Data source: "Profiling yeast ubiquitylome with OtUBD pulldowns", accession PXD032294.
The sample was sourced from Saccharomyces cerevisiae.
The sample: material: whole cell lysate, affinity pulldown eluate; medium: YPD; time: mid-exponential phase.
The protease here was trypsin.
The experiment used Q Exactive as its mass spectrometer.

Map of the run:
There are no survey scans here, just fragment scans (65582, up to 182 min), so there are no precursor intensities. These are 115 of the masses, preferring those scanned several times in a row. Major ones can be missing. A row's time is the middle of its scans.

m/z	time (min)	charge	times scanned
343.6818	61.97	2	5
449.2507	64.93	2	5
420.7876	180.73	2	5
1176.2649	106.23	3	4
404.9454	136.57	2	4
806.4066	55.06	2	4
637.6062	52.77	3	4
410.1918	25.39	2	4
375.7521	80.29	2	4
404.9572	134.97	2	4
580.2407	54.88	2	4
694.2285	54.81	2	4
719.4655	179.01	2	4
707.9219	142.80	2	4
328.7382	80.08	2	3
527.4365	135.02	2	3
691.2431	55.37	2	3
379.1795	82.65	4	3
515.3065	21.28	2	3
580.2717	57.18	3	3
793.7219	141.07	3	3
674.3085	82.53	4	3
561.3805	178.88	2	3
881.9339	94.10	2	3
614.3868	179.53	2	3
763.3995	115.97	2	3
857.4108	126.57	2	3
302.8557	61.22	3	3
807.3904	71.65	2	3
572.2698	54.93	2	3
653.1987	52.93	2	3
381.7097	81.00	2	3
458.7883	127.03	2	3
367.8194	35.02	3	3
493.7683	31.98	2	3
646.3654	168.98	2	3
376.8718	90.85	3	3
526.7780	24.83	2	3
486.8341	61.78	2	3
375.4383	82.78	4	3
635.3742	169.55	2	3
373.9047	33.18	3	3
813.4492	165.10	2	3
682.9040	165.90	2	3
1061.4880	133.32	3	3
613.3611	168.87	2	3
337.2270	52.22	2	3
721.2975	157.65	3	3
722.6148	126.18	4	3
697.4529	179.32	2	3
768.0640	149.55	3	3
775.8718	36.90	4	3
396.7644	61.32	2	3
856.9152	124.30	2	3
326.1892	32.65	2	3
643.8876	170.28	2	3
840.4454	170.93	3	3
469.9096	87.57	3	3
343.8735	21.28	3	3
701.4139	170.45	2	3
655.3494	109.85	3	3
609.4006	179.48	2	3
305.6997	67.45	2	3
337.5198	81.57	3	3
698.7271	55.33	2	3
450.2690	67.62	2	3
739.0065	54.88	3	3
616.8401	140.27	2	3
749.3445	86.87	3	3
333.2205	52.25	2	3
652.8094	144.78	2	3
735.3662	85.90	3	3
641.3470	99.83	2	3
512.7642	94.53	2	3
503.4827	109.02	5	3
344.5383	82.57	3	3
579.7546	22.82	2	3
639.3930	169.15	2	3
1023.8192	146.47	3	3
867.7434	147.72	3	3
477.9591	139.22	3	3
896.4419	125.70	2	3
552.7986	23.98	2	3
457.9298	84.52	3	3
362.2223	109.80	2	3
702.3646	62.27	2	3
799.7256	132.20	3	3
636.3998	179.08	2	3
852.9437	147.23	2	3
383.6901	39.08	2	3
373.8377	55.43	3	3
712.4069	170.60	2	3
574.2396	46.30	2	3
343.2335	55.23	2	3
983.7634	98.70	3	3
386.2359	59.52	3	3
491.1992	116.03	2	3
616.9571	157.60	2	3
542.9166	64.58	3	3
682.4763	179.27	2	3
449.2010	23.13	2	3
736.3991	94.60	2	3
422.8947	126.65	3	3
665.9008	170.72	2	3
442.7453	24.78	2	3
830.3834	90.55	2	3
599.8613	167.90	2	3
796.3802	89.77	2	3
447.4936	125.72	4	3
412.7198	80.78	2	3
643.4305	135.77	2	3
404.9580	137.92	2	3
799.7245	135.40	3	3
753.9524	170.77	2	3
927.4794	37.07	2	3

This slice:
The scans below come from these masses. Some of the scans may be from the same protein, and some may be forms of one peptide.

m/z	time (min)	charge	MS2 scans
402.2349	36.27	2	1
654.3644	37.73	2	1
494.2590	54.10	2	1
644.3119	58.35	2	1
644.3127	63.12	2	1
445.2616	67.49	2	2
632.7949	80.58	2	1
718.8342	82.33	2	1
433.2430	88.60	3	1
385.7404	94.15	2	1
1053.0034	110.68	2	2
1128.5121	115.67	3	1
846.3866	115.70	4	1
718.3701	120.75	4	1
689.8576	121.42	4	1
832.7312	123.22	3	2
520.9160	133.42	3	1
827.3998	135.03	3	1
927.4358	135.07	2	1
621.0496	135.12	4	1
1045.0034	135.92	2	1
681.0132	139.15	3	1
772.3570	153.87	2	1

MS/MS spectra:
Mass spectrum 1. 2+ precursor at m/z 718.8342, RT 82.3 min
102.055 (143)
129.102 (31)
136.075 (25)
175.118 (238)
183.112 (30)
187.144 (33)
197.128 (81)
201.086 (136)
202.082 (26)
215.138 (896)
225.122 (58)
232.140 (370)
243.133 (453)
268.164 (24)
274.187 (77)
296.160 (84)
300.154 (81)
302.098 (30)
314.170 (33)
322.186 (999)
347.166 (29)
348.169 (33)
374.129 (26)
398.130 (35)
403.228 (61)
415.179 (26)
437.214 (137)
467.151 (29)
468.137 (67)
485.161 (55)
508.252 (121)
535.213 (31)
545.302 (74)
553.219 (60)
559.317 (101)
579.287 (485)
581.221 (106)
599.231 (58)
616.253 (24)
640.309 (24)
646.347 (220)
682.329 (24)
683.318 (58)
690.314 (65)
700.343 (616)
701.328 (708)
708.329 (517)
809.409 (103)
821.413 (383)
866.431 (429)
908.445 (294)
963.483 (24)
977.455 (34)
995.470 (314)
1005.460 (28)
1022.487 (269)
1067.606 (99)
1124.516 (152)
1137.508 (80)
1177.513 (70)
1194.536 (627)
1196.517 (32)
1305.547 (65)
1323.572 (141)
Identified fragments: [(102.055, "E immonium"), (175.118, "y1"), (201.086, "internal EA"), (202.082, "internal NS"), (215.138, "a2"), (225.122, "b2-H2O"), (243.133, "b2"), (296.160, "internal LEA-H2O"), (300.154, "b3"), (302.098, "internal EGD"), (314.170, "internal LEA"), (322.186, "y2"), (374.129, "internal GDNS"), (415.179, "b4"), (437.214, "y3"), (508.252, "y4"), (579.287, "y5"), (599.231, "b6-NH3"), (616.253, "b6"), (690.314, "y6-H2O"), (708.329, "y6"), (821.413, "y7"), (908.445, "y8"), (1005.460, "y9-NH3"), (1022.487, "y9"), (1137.508, "y10"), (1177.513, "y11-NH3"), (1194.536, "y11"), (1323.572, "y12")]
Likeliest peptide: IEGDNSLEAADFR 99%

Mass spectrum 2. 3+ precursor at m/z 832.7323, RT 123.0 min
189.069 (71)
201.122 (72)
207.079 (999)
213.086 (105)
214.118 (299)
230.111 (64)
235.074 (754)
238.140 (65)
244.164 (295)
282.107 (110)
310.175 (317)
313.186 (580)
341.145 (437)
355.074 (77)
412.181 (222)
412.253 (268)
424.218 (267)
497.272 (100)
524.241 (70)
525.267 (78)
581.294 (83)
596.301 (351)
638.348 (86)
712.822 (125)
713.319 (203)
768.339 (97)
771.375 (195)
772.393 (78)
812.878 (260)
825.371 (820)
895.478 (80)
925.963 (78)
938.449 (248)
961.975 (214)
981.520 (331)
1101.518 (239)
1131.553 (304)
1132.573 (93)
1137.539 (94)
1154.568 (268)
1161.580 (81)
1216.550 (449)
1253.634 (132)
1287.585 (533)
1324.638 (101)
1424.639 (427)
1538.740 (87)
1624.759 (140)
Identified fragments: [(201.122, "internal LS"), (207.079, "a2"), (213.086, "internal PD"), (235.074, "b2"), (310.175, "y2"), (313.186, "internal QAL"), (341.145, "internal PDQ"), (412.181, "internal PDQA"), (424.218, "y3"), (525.267, "internal PDQAL"), (596.301, "y5"), (638.348, "internal PDQALL"), (712.822, "y13++"), (713.319, "y13++ M+1"), (812.878, "y15++"), (825.371, "y8"), (925.963, "y17++"), (938.449, "y9"), (1101.518, "y10"), (1131.553, "y21++"), (1216.550, "y11"), (1287.585, "y12"), (1424.639, "y13"), (1624.759, "y15")]
Likeliest peptide: M(+15.99)SPDQALLSLHADYIGGDTANYK 99%

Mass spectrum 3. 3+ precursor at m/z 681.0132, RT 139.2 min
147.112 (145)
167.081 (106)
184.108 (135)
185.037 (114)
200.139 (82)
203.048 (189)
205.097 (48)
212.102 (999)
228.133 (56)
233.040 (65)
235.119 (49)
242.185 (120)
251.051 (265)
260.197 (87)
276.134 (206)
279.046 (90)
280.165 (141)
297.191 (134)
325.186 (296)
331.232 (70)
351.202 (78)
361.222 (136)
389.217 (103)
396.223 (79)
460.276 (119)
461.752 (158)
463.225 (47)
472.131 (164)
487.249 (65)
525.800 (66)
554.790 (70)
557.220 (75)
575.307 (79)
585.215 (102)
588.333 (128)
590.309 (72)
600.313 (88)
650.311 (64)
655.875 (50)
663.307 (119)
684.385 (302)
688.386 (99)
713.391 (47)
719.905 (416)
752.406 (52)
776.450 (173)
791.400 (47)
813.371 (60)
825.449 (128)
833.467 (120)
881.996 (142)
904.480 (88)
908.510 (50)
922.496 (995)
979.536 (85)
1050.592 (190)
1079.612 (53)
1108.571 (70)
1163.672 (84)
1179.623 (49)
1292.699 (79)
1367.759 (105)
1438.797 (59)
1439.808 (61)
Identified fragments: [(147.112, "y1"), (184.108, "internal PN-CO"), (200.139, "internal NI-CO"), (205.097, "internal GF"), (212.102, "internal PN"), (228.133, "internal NI"), (235.119, "internal PH"), (242.185, "y2-H2O"), (251.051, "a2"), (260.197, "y2"), (276.134, "internal AGF"), (279.046, "b2"), (325.186, "internal PNI"), (331.232, "y3"), (389.217, "internal IAGF"), (396.223, "internal PNIA"), (460.276, "y4"), (461.752, "y8++"), (463.225, "internal PHID"), (472.131, "b4-H2O"), (525.800, "y9++"), (575.307, "y5"), (585.215, "b5-H2O"), (588.333, "y16+++"), (600.313, "internal PNIAGF"), (655.875, "y11++"), (663.307, "internal PHIDEA"), (684.385, "y12++"), (688.386, "y6"), (719.905, "y13++"), (776.450, "y14++"), (825.449, "y7"), (833.467, "y15++"), (881.996, "y16++"), (904.480, "y8-H2O"), (922.496, "y8"), (1050.592, "y9"), (1163.672, "y10"), (1367.759, "y12"), (1438.797, "y13"), (1439.808, "y13 M+1")]
Likeliest peptide: EC(+45.99)PNIAGFIKPHIDEALK 99%

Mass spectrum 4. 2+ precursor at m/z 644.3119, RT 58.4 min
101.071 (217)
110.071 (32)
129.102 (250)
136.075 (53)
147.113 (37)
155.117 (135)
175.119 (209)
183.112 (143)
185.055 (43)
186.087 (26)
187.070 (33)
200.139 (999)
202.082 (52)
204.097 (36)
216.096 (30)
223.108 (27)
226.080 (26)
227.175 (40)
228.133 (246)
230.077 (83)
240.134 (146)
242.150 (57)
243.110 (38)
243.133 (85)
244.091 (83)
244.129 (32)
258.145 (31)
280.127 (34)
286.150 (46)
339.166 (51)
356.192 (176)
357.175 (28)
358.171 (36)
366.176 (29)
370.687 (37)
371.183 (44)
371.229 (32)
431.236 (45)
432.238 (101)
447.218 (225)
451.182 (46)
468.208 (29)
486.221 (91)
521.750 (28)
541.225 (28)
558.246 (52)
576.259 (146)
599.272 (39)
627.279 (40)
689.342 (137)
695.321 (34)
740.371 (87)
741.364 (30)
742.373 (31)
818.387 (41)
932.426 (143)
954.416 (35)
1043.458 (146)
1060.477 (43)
Identified fragments: [(101.071, "Q immonium"), (187.070, "y2-H2O"), (200.139, "a2"), (202.082, "internal ND-CO"), (216.096, "internal NE-CO"), (226.080, "internal NE-H2O"), (228.133, "b2"), (230.077, "internal ND"), (240.134, "internal EK-H2O"), (242.150, "internal LQ"), (243.133, "internal EL"), (244.091, "internal NE"), (258.145, "internal EK"), (339.166, "b3-NH3"), (356.192, "b3"), (357.175, "internal NEL"), (358.171, "internal KND"), (371.229, "internal LEK"), (447.218, "y4"), (558.246, "y5-H2O"), (576.259, "y5"), (599.272, "b5"), (689.342, "y6"), (695.321, "b6-NH3"), (818.387, "y7"), (932.426, "y8"), (1043.458, "y9-NH3"), (1060.477, "y9")]
Likeliest peptide: NLQNELEKNDA 99%

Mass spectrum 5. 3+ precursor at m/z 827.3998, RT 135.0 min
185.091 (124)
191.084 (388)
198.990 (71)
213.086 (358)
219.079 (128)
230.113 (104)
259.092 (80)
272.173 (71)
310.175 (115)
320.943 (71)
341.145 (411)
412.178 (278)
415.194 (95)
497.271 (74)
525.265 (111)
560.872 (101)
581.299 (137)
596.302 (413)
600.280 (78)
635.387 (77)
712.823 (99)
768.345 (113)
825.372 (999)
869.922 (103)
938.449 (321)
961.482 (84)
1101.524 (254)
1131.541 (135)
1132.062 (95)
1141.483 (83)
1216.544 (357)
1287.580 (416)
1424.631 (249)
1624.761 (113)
Compared with scan 2, this peptide measures about 16.00 Da lighter. The peaks in common include scan 2's y9, y10, y11, y12, y13, y13++, y15 and y21++. Moved by the same mass: scan 2's b2 to 219.079.
Identified fragments: [(185.091, "internal SP"), (191.084, "a2"), (213.086, "internal PD"), (219.079, "b2"), (310.175, "y2"), (341.145, "internal PDQ"), (412.178, "internal PDQA"), (525.265, "internal PDQAL"), (596.302, "y5"), (712.823, "y13++"), (768.345, "y7"), (825.372, "y8"), (938.449, "y9"), (961.482, "y18++"), (1101.524, "y10"), (1131.541, "y21++"), (1216.544, "y11"), (1287.580, "y12"), (1424.631, "y13"), (1624.761, "y15")]
Likeliest peptide: MSPDQALLSLHADYIGGDTANYK 99%

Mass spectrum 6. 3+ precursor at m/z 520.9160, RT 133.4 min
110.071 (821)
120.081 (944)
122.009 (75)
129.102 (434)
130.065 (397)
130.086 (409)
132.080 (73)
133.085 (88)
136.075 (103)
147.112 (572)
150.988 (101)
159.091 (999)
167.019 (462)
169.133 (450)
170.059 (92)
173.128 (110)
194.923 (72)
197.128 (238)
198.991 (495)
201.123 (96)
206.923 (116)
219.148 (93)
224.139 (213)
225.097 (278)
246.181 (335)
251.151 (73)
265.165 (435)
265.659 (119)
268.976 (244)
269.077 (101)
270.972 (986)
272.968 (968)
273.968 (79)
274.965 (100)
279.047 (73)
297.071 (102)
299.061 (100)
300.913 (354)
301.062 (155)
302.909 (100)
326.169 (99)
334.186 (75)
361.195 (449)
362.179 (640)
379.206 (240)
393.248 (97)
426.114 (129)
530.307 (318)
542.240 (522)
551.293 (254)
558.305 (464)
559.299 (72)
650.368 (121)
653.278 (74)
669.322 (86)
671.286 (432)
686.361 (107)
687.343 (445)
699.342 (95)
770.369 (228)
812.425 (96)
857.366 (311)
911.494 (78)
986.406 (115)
Identified fragments: [(110.071, "H immonium"), (120.081, "F immonium"), (129.102, "y1-H2O"), (130.086, "y1-NH3"), (147.112, "y1"), (159.091, "W immonium"), (197.128, "y3++"), (224.139, "b2-H2O"), (246.181, "y2"), (251.151, "internal LH"), (269.077, "internal C(+45.99)F-CO"), (279.047, "internal EC(+45.99)"), (297.071, "internal C(+45.99)F"), (326.169, "internal PVE"), (334.186, "internal HPV"), (361.195, "b3-H2O"), (362.179, "b3-NH3"), (379.206, "b3"), (393.248, "y3"), (426.114, "internal EC(+45.99)F"), (542.240, "y4"), (558.305, "b5-NH3"), (653.278, "y5-H2O"), (671.286, "y5"), (686.361, "b6-H2O"), (687.343, "b6-NH3"), (857.366, "y6"), (986.406, "y7")]
Likeliest peptide: QLHPVEWEC(+45.99)FVK 99%

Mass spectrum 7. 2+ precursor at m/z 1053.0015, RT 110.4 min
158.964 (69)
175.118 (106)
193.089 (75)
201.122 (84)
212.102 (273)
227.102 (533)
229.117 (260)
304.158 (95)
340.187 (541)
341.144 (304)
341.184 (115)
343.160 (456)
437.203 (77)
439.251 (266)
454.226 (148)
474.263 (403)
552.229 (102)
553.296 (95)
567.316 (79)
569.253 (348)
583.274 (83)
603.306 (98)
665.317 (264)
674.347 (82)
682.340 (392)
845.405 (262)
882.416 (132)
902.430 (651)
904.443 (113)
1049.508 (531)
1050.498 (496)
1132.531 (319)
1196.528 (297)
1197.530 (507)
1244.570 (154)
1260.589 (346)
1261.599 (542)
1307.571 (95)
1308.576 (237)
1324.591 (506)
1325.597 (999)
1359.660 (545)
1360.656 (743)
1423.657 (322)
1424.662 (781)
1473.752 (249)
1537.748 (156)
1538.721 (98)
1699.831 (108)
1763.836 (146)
Identified fragments: [(175.118, "y1"), (201.122, "a2"), (229.117, "b2"), (304.158, "y2"), (340.187, "internal PEI"), (341.144, "internal ENP"), (343.160, "b3"), (439.251, "internal PEIV"), (454.226, "internal NPEI"), (474.263, "y4"), (552.229, "b5-NH3"), (569.253, "b5"), (603.306, "y5"), (665.317, "b6-NH3"), (674.347, "y6"), (682.340, "b6"), (845.405, "y8"), (902.430, "y9"), (1049.508, "y10"), (1132.531, "y11-CH4SO"), (1196.528, "y11"), (1260.589, "b11"), (1307.571, "y12-NH3"), (1324.591, "y12"), (1359.660, "y13-CH4SO"), (1360.656, "y13-CH4SO M+1"), (1423.657, "y13")]
Likeliest peptide: VENPEIVQM(+15.99)FGGNAEGLER 99%

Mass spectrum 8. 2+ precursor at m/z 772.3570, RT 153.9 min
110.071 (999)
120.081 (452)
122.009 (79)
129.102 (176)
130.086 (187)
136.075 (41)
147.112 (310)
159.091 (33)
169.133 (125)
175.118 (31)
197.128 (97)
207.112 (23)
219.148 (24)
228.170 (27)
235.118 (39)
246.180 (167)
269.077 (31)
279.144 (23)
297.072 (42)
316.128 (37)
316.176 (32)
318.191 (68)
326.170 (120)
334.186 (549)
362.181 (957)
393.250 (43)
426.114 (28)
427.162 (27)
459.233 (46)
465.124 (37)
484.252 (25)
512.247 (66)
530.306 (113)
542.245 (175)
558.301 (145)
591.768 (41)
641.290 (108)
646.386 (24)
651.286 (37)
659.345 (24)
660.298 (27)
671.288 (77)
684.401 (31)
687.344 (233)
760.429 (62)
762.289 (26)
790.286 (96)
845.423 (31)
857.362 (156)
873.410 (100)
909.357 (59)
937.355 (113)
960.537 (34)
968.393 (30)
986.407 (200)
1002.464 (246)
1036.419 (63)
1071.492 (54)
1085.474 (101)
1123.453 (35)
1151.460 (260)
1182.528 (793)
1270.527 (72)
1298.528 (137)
Compared with scan 6, this peptide measures about 17.03 Da lighter. The peaks in common include that scan's y1, y2, y3, y4, y5, y6 and y7. Shifted by that mass: scan 6's b3 to 362.181.
Identified fragments: [(110.071, "H immonium"), (120.081, "F immonium"), (129.102, "y1-H2O"), (130.086, "y1-NH3"), (147.112, "y1"), (159.091, "W immonium"), (197.128, "a2"), (207.112, "b2-H2O"), (228.170, "y2-H2O"), (235.118, "internal HP"), (246.180, "y2"), (269.077, "internal C(+45.99)F-CO"), (297.072, "internal C(+45.99)F"), (316.128, "internal EW"), (326.170, "internal PVE"), (334.186, "a3"), (362.181, "b3"), (393.250, "y3"), (426.114, "internal EC(+45.99)F"), (459.233, "b4"), (465.124, "internal WEC(+45.99)"), (512.247, "internal PVEW"), (530.306, "a5"), (542.245, "y4"), (558.301, "b5"), (591.768, "y9++"), (641.290, "internal PVEWE"), (651.286, "y10-H2O++"), (659.345, "a6"), (660.298, "y10++"), (671.288, "y5"), (687.344, "b6"), (790.286, "internal PVEWEC(+45.99)"), (857.362, "y6"), (968.393, "y7-H2O"), (986.407, "y7"), (1002.464, "b8"), (1085.474, "y8"), (1151.460, "b9"), (1182.528, "y9"), (1270.527, "a10"), (1298.528, "b10")]
Likeliest peptide: (-17.03)-QLHPVEWEC(+45.99)FVK 99%

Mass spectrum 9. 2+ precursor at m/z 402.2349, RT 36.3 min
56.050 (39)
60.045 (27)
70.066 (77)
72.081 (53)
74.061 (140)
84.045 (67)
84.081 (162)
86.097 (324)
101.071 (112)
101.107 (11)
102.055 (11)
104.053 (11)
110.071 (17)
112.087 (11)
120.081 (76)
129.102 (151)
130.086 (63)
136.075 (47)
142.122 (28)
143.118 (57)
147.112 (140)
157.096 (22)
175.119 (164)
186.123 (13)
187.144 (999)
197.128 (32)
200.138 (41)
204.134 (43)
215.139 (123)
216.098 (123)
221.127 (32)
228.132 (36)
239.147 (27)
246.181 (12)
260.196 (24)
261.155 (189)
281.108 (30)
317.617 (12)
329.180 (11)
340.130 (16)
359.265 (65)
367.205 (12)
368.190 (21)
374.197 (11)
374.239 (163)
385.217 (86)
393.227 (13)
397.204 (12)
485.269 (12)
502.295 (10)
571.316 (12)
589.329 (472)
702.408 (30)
Identified fragments: [(60.045, "S immonium"), (74.061, "a1"), (84.045, "Q-NH3 immonium"), (84.081, "K-NH3 immonium"), (86.097, "L/I immonium"), (101.071, "Q immonium"), (101.107, "K immonium"), (129.102, "y1-H2O"), (130.086, "y1-NH3"), (147.112, "y1"), (186.123, "y2-H2O"), (187.144, "a2"), (197.128, "b2-H2O"), (204.134, "y2"), (215.139, "b2"), (216.098, "internal SQ"), (228.132, "internal IGG"), (261.155, "y3"), (329.180, "internal LSQ"), (374.239, "y4"), (393.227, "p-H2O++"), (485.269, "y5-NH3"), (502.295, "y5"), (571.316, "y6-H2O"), (589.329, "y6"), (702.408, "y7")]
Likeliest peptide: TLSQIGGK 99%

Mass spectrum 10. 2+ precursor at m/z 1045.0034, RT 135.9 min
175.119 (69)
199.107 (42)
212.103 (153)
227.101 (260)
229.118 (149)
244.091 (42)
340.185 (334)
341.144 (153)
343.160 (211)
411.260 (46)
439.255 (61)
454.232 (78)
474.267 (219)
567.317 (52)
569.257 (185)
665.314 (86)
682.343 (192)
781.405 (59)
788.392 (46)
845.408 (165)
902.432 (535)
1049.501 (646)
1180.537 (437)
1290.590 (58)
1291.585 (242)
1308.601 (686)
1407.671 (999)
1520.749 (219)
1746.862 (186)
Compared with scan 7, the neutral mass is about 16.00 Da lighter. The peaks in common include that scan's b3, b5, b6, y1, y4, y8, y9 and y10. Shifted by that mass: that scan's y11 to 1180.537, y12 to 1308.601, y13 to 1407.671.
Identified fragments: [(175.119, "y1"), (199.107, "internal PE-CO"), (212.103, "internal NP"), (227.101, "internal PE"), (229.118, "b2"), (244.091, "internal EN"), (340.185, "internal PEI"), (341.144, "internal ENP"), (343.160, "b3"), (439.255, "internal PEIV"), (454.232, "internal NPEI"), (474.267, "y4"), (567.317, "internal PEIVQ"), (569.257, "b5"), (665.314, "b6-NH3"), (682.343, "b6"), (781.405, "b7"), (788.392, "y7"), (845.408, "y8"), (902.432, "y9"), (1049.501, "y10"), (1180.537, "y11"), (1290.590, "y12-H2O"), (1291.585, "y12-NH3"), (1308.601, "y12"), (1407.671, "y13"), (1520.749, "y14"), (1746.862, "y16")]
Likeliest peptide: VENPEIVQMFGGNAEGLER 99%

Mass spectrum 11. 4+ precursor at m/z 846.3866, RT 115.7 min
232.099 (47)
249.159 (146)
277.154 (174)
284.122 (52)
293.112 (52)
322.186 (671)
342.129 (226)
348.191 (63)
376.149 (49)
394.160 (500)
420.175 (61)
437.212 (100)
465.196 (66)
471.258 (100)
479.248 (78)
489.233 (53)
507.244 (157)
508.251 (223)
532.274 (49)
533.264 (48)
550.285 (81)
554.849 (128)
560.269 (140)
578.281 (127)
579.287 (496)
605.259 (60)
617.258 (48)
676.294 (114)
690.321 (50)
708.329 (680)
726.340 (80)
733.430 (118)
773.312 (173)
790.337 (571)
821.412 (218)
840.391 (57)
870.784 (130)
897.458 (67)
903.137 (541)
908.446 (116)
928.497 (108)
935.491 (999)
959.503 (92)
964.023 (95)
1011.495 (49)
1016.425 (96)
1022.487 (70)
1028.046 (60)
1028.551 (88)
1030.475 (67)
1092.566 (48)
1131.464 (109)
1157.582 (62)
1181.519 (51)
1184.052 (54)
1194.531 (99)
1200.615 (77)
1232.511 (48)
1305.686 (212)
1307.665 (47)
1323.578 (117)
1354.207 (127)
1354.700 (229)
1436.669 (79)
Relative to scan 1, this peptide measures about 1945.86 Da heavier. Shared peaks include scan 1's y4, y5, y6, y7, y8, y9, y11 and y12.
Identified fragments: [(322.186, "y2"), (342.129, "internal PED"), (437.212, "y3"), (508.251, "y4"), (560.269, "y15+++"), (579.287, "y5"), (605.259, "b5"), (676.294, "b6"), (690.321, "y6-H2O"), (708.329, "y6"), (726.340, "b7-CH4SO"), (773.312, "b7-NH3"), (790.337, "b7"), (821.412, "y7"), (908.446, "y8"), (1011.495, "y18++"), (1016.425, "b9"), (1022.487, "y9"), (1030.475, "b18++"), (1131.464, "b10"), (1184.052, "y21++"), (1194.531, "y11"), (1232.511, "b11"), (1323.578, "y12"), (1436.669, "y13")]
Likeliest peptide: KAM(+15.99)EEANPEDTEETLNKIEGDNSLEAADFR 99%

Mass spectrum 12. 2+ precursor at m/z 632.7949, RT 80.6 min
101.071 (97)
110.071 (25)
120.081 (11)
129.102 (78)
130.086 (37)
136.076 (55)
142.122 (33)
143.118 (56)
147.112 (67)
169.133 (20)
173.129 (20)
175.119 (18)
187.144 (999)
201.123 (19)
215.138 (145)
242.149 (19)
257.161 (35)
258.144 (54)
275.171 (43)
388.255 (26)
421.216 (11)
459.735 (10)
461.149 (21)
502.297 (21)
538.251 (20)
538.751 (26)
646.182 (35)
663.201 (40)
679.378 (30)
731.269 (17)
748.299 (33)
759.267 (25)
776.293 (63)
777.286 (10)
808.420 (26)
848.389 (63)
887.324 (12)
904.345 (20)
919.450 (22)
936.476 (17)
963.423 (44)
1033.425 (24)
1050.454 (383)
Identified fragments: no ion series assigned
Likeliest peptide: no reliable match

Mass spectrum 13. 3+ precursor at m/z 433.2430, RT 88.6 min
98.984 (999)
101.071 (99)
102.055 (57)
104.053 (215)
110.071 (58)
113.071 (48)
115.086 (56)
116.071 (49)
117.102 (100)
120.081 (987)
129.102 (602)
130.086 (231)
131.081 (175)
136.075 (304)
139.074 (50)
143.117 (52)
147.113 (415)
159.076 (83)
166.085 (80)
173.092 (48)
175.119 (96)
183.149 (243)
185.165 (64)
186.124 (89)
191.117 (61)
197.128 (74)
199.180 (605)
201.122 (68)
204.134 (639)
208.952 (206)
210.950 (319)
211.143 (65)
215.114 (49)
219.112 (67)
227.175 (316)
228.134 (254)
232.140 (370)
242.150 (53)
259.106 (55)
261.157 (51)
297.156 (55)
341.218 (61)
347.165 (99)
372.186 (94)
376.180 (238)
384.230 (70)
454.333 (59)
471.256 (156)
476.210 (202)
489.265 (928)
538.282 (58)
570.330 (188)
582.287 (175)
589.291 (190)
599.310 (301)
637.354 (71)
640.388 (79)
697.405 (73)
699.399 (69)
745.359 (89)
Identified fragments: [(101.071, "Q immonium"), (129.102, "y1-H2O"), (130.086, "y1-NH3"), (147.113, "y1"), (186.124, "y2-H2O"), (204.134, "y2"), (228.134, "b2"), (341.218, "b3"), (372.186, "internal LSGN"), (376.180, "y4"), (471.256, "y5-H2O"), (489.265, "y5"), (582.287, "b6-NH3"), (599.310, "b6"), (699.399, "y7")]
Likeliest peptide: VQLSGNPILGDGK 99%

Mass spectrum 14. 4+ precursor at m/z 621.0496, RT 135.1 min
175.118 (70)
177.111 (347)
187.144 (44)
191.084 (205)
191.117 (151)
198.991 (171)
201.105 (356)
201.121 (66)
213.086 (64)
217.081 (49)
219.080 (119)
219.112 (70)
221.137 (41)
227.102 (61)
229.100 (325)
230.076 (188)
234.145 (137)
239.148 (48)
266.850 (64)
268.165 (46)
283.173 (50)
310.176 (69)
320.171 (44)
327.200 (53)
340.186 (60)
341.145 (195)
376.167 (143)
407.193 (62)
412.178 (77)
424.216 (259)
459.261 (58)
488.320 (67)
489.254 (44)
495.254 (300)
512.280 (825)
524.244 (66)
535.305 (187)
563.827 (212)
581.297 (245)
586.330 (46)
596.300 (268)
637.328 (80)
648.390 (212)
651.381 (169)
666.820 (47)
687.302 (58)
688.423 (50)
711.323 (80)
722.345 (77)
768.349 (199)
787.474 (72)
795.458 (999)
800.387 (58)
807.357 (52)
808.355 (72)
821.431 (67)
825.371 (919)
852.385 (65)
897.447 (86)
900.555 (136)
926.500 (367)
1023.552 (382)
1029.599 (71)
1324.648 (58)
Identified fragments: [(191.084, "a2"), (219.080, "b2"), (230.076, "internal GGD"), (310.176, "y2"), (341.145, "internal PDQ"), (376.167, "y7-NH3++"), (407.193, "y3-NH3"), (412.178, "internal PDQA"), (424.216, "y3"), (495.254, "y4"), (596.300, "y5"), (711.323, "y6"), (722.345, "y20+++"), (768.349, "y7"), (807.357, "y8-H2O"), (808.355, "y8-NH3"), (825.371, "y8")]
Likeliest peptide: MSPDQALLSLHADYIGGDTANYK at M+1 90%

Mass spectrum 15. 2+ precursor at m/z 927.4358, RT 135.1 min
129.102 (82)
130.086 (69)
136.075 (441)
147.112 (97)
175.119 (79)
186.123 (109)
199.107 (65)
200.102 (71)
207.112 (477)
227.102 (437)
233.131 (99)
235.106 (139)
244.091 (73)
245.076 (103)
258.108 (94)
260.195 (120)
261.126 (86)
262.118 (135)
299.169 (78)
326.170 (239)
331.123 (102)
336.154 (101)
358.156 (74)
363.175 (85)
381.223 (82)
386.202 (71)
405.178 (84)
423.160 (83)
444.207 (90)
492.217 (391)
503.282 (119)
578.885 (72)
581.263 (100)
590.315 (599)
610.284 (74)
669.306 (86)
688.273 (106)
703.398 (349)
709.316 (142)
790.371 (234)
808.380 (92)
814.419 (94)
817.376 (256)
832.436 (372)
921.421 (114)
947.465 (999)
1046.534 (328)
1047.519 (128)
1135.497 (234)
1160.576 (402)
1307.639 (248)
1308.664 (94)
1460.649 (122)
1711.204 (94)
Identified fragments: [(129.102, "y1-H2O"), (130.086, "y1-NH3"), (147.112, "y1"), (260.195, "y2"), (331.123, "internal SNE"), (405.178, "internal QEF"), (444.207, "internal ELSN"), (503.282, "y4"), (590.315, "y5"), (703.398, "y6"), (814.419, "y7-H2O"), (832.436, "y7"), (947.465, "y8"), (1046.534, "y9"), (1160.576, "y10"), (1307.639, "y11")]
Likeliest peptide: STTQEFNVDELSNELK 90%

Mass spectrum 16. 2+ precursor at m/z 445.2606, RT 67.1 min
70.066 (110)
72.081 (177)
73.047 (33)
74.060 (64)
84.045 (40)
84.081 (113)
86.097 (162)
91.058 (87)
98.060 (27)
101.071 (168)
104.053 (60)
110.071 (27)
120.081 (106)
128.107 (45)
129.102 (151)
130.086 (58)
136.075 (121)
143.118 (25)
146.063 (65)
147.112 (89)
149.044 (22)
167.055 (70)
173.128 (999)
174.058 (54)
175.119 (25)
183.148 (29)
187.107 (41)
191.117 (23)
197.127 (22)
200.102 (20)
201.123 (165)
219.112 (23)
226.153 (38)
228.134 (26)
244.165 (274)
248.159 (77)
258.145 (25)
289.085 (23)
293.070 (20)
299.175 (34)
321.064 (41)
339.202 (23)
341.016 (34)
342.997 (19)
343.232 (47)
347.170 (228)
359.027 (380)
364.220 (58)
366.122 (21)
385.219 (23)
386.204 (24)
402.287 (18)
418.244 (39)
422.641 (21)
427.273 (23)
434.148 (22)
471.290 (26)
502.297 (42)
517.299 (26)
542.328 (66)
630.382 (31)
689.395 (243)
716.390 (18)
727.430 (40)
Identified fragments: [(70.066, "P immonium"), (72.081, "V immonium"), (74.060, "a1"), (84.045, "Q-NH3 immonium"), (84.081, "K-NH3 immonium"), (101.071, "Q immonium"), (120.081, "F immonium"), (129.102, "y1-H2O"), (130.086, "y1-NH3"), (147.112, "y1"), (173.128, "a2"), (191.117, "internal FA-CO"), (197.127, "internal VP"), (200.102, "internal AQ"), (201.123, "b2"), (219.112, "internal FA"), (226.153, "y2-H2O"), (228.134, "internal QV"), (244.165, "y2"), (343.232, "y3"), (347.170, "internal FAQ"), (471.290, "y4"), (542.328, "y5"), (689.395, "y6")]
Likeliest peptide: TVFAQVPK 99%

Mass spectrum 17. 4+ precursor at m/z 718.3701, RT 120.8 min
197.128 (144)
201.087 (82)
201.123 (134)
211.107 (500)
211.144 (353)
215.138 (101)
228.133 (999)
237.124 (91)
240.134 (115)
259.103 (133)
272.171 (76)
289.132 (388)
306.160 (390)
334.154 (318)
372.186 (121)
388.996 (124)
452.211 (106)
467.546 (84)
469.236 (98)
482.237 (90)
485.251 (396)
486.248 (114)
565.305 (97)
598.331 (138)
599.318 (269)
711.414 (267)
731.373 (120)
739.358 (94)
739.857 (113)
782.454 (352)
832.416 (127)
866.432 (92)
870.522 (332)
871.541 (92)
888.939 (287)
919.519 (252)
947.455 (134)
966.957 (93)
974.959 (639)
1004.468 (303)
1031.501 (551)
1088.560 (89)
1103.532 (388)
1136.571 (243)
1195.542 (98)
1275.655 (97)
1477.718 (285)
Identified fragments: [(201.123, "internal LS"), (211.107, "b2-NH3"), (211.144, "internal PI"), (228.133, "b2"), (259.103, "internal SGN"), (372.186, "internal LSGN"), (485.251, "y3"), (598.331, "y4"), (599.318, "b6"), (711.414, "y5"), (739.358, "y12++"), (739.857, "y12++ M+1"), (782.454, "y6"), (888.939, "y14++"), (919.519, "y7"), (974.959, "y16++"), (1031.501, "y17++"), (1136.571, "y19++"), (1275.655, "y10"), (1477.718, "y12")]
Likeliest peptide: VQLSGNPILGDGK(+114.04)SDNQNHALIFYR 85%

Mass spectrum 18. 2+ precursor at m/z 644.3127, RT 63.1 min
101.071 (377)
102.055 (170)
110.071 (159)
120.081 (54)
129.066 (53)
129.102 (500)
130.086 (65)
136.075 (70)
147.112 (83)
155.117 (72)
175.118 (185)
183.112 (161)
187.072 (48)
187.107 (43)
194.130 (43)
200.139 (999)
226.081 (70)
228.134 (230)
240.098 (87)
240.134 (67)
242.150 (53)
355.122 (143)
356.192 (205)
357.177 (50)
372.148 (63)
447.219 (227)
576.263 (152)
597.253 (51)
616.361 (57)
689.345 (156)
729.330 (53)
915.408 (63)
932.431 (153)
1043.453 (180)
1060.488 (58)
Same precursor as scan 4, but 5 min later. Shared peaks include that scan's b2, b3, y4, y5, y6, y8 and y9.
Identified fragments: [(101.071, "Q immonium"), (102.055, "E immonium"), (187.072, "y2-H2O"), (200.139, "a2"), (228.134, "b2"), (242.150, "internal LQ"), (356.192, "b3"), (357.177, "internal NEL"), (372.148, "internal QNE"), (447.219, "y4"), (576.263, "y5"), (689.345, "y6"), (915.408, "y8-NH3"), (932.431, "y8"), (1043.453, "y9-NH3"), (1060.488, "y9")]
Likeliest peptide: NLQNELEKNDA 99%

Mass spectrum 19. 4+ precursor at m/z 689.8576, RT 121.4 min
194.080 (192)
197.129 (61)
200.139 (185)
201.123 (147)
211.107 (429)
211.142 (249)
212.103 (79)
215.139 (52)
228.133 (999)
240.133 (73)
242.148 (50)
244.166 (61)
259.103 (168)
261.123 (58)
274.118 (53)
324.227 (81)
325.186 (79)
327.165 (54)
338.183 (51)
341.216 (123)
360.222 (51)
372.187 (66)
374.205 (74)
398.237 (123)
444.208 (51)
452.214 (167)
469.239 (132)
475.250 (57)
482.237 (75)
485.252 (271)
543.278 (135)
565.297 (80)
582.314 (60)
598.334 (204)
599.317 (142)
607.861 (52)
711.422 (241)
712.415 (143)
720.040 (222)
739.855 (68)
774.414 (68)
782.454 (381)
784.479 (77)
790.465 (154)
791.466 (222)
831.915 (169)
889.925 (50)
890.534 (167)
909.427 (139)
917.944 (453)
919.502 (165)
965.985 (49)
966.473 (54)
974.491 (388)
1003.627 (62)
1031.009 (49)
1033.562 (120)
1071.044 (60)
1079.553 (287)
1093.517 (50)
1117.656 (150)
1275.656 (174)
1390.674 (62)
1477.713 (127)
Against scan 17, this peptide measures about 114.05 Da lighter. Shared peaks include scan 17's b6, y3, y4, y5, y6, y7, y10 and y12. Moved by the same mass, divided by the ion's charge: scan 17's y14++ to 831.915, y16++ to 917.944, y17++ to 974.491, y19++ to 1079.553.
Identified fragments: [(200.139, "a2"), (201.123, "internal LS"), (211.107, "b2-NH3"), (211.142, "internal PI"), (212.103, "internal NP"), (228.133, "b2"), (242.148, "internal QL"), (259.103, "internal SGN"), (324.227, "internal PIL"), (325.186, "internal NPI"), (338.183, "y2"), (341.216, "b3"), (372.187, "internal LSGN"), (485.252, "y3"), (598.334, "y4"), (599.317, "b6"), (711.422, "y5"), (720.040, "y19+++"), (782.454, "y6"), (831.915, "y14++"), (909.427, "y16-NH3++"), (917.944, "y16++"), (919.502, "y7"), (965.985, "y17-NH3++"), (974.491, "y17++"), (1031.009, "y18++"), (1033.562, "y8"), (1071.044, "b21-H2O++"), (1079.553, "y19++"), (1275.656, "y10"), (1390.674, "y11"), (1477.713, "y12")]
Likeliest peptide: VQLSGNPILGDGKSDNQNHALIFYR 99%

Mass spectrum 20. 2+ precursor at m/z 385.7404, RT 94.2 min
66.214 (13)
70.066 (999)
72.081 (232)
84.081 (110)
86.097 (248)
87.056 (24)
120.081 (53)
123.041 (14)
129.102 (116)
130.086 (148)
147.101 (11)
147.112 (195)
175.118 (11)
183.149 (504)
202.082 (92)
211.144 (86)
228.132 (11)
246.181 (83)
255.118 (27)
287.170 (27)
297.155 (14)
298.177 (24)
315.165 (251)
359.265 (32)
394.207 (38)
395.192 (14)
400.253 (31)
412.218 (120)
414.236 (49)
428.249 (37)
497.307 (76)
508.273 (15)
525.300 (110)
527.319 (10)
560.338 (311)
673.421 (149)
Identified fragments: [(70.066, "P immonium"), (72.081, "V immonium"), (84.081, "K-NH3 immonium"), (86.097, "L/I immonium"), (87.056, "N immonium"), (129.102, "y1-H2O"), (130.086, "y1-NH3"), (147.112, "y1"), (183.149, "a2"), (202.082, "internal SN"), (211.144, "b2"), (228.132, "internal NL"), (246.181, "y2"), (297.155, "internal ISN-H2O"), (298.177, "b3"), (315.165, "internal ISN"), (359.265, "y3"), (394.207, "b4-H2O"), (395.192, "b4-NH3"), (412.218, "b4"), (414.236, "internal SNLV"), (428.249, "internal ISNL"), (497.307, "a5"), (508.273, "b5-NH3"), (525.300, "b5"), (560.338, "y5"), (673.421, "y6")]
Likeliest peptide: PISNLVK 99%

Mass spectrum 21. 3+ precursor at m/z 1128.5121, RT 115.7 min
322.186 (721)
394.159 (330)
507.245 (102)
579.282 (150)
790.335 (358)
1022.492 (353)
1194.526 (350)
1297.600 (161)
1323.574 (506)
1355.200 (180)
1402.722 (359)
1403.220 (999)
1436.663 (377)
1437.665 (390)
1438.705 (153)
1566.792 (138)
Identified fragments: [(322.186, "y2"), (579.282, "y5"), (790.335, "b7"), (1022.492, "y9"), (1194.526, "y11"), (1323.574, "y12"), (1436.663, "y13"), (1437.665, "y13 M+1")]
Likeliest peptide: KAM(+15.99)EEANPEDTEETLNKIEGDNSLEAADFR at M+1 45% or KAM(+15.99)EEANPEDTEETLN(+0.98)KIEGDNSLEAADFR 10%
The extra dalton could be deamidation or an isotope peak.

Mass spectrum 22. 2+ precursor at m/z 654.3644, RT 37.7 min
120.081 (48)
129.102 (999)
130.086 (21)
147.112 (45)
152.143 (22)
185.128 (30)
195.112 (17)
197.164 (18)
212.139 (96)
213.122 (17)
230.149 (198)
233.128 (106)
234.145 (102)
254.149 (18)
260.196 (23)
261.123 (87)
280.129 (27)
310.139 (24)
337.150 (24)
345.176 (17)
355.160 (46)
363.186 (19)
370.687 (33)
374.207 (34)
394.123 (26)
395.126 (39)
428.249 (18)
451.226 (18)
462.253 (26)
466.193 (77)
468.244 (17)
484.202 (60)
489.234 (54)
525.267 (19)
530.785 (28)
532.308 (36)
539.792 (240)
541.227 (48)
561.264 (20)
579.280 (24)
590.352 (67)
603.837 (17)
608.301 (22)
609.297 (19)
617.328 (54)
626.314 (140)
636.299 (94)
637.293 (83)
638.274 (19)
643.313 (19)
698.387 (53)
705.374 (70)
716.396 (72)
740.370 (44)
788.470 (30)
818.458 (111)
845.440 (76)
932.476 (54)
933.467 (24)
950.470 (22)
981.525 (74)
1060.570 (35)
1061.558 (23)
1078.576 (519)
Identified fragments: [(129.102, "y1-H2O"), (130.086, "y1-NH3"), (147.112, "y1"), (212.139, "b2-H2O"), (213.122, "b2-NH3"), (230.149, "b2"), (234.145, "y2"), (345.176, "y3-H2O"), (363.186, "y3"), (374.207, "internal PYL"), (462.253, "y4"), (489.234, "internal PYLD"), (530.785, "y9-H2O++"), (539.792, "y9++"), (590.352, "y5"), (603.837, "y10++"), (617.328, "internal PYLDK"), (705.374, "y6"), (716.396, "internal PYLDKV"), (818.458, "y7"), (981.525, "y8"), (1060.570, "y9-H2O"), (1061.558, "y9-NH3"), (1078.576, "y9")]
Likeliest peptide: TKPYLDKVESK 99%

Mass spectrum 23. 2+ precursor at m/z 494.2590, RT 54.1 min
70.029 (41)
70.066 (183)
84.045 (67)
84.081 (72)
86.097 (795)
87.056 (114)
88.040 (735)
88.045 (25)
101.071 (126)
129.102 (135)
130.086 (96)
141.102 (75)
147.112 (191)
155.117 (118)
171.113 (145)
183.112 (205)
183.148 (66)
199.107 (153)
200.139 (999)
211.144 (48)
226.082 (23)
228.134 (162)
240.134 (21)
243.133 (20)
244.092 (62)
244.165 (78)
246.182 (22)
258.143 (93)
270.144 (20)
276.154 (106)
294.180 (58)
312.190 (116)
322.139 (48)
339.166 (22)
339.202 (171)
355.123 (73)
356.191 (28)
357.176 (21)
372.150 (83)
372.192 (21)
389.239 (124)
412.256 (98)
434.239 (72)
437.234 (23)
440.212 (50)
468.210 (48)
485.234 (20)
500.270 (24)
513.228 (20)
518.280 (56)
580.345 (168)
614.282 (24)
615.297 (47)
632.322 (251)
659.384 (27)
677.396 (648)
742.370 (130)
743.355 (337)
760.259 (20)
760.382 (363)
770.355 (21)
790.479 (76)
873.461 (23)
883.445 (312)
Against scan 4, the neutral mass is about 300.11 Da lighter. Shared peaks include that scan's b2 and b3. Moved by the same mass: that scan's y4 to 147.112 (y1 here), y5 to 276.154 (y2 here), y6 to 389.239 (y3 here), y7 to 518.280 (y4 here), y8 to 632.322 (y5 here).
Identified fragments: [(84.045, "E-H2O immonium"), (84.081, "K-NH3 immonium"), (86.097, "L/I immonium"), (87.056, "a1"), (101.071, "Q immonium"), (129.102, "y1-H2O"), (130.086, "y1-NH3"), (147.112, "y1"), (200.139, "a2"), (226.082, "internal NE-H2O"), (228.134, "b2"), (243.133, "internal EL"), (244.092, "internal NE"), (258.143, "y2-H2O"), (276.154, "y2"), (339.166, "b3-NH3"), (356.191, "b3"), (357.176, "internal NEL"), (372.150, "internal QNE"), (389.239, "y3"), (437.234, "y7++"), (485.234, "internal LQNE"), (500.270, "y4-H2O"), (518.280, "y4"), (615.297, "y5-NH3"), (632.322, "y5"), (742.370, "y6-H2O"), (743.355, "y6-NH3"), (760.382, "y6"), (873.461, "y7")]
Likeliest peptide: NLQNELEK 99%

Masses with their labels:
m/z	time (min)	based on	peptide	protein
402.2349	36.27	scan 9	TLSQIGGK	FKS1
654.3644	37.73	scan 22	TKPYLDKVESK	RTN1
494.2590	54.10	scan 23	NLQNELEK	RTN1
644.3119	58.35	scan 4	NLQNELEKNDA	RTN1 (or a close relative)
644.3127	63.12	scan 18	NLQNELEKNDA	RTN1 (or a close relative)
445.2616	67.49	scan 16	TVFAQVPK	RTN1
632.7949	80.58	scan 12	no label	-
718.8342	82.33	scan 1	IEGDNSLEAADFR	FKS1 (or a close relative)
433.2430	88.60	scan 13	VQLSGNPILGDGK	FKS1 (or a close relative)
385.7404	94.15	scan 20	PISNLVK	RTN1
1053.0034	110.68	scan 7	VENPEIVQM(+15.99)FGGNAEGLER	FKS1
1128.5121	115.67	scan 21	KAM(+15.99)EEANPEDTEETLNKIEGDNSLEAADFR at M+1 (only a guess)	FKS1, if the peptide is right
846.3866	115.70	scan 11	KAM(+15.99)EEANPEDTEETLNKIEGDNSLEAADFR	FKS1
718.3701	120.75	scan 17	VQLSGNPILGDGK(+114.04)SDNQNHALIFYR	FKS1 (or a close relative)
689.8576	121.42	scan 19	VQLSGNPILGDGKSDNQNHALIFYR	FKS1 (or a close relative)
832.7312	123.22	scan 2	M(+15.99)SPDQALLSLHADYIGGDTANYK	FKS1
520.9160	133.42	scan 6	QLHPVEWEC(+45.99)FVK	FKS1
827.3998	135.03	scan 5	MSPDQALLSLHADYIGGDTANYK	FKS1
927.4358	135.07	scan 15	STTQEFNVDELSNELK	RTN1
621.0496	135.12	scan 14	MSPDQALLSLHADYIGGDTANYK at M+1	FKS1
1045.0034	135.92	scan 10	VENPEIVQMFGGNAEGLER	FKS1
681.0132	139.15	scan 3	EC(+45.99)PNIAGFIKPHIDEALK	RTN1
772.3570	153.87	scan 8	(-17.03)-QLHPVEWEC(+45.99)FVK	FKS1

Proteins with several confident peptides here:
- Scans 1, 2, 5, 6, 7, 8, 9, 10, 11, 13, 14, 17 and 19: 8 peptides of 1,3-beta-glucan synthase component FKS1 (FKS1, P38631). These scans cover residues 200-222, 259-288, 878-889, 970-988, 1070-1094 and 1183-1190 of its 1876 residues. 3 of the peptides could also come from a close relative. Scan 21 may belong here too.
- Scans 3, 4, 15, 16, 18, 20, 22 and 23: 7 peptides of Reticulon-like protein 1 (RTN1, Q04947). These scans cover residues 89-106, 118-125, 197-207, 210-216, 265-280 and 285-295 of its 295 residues. 1 of the peptides could also come from a close relative.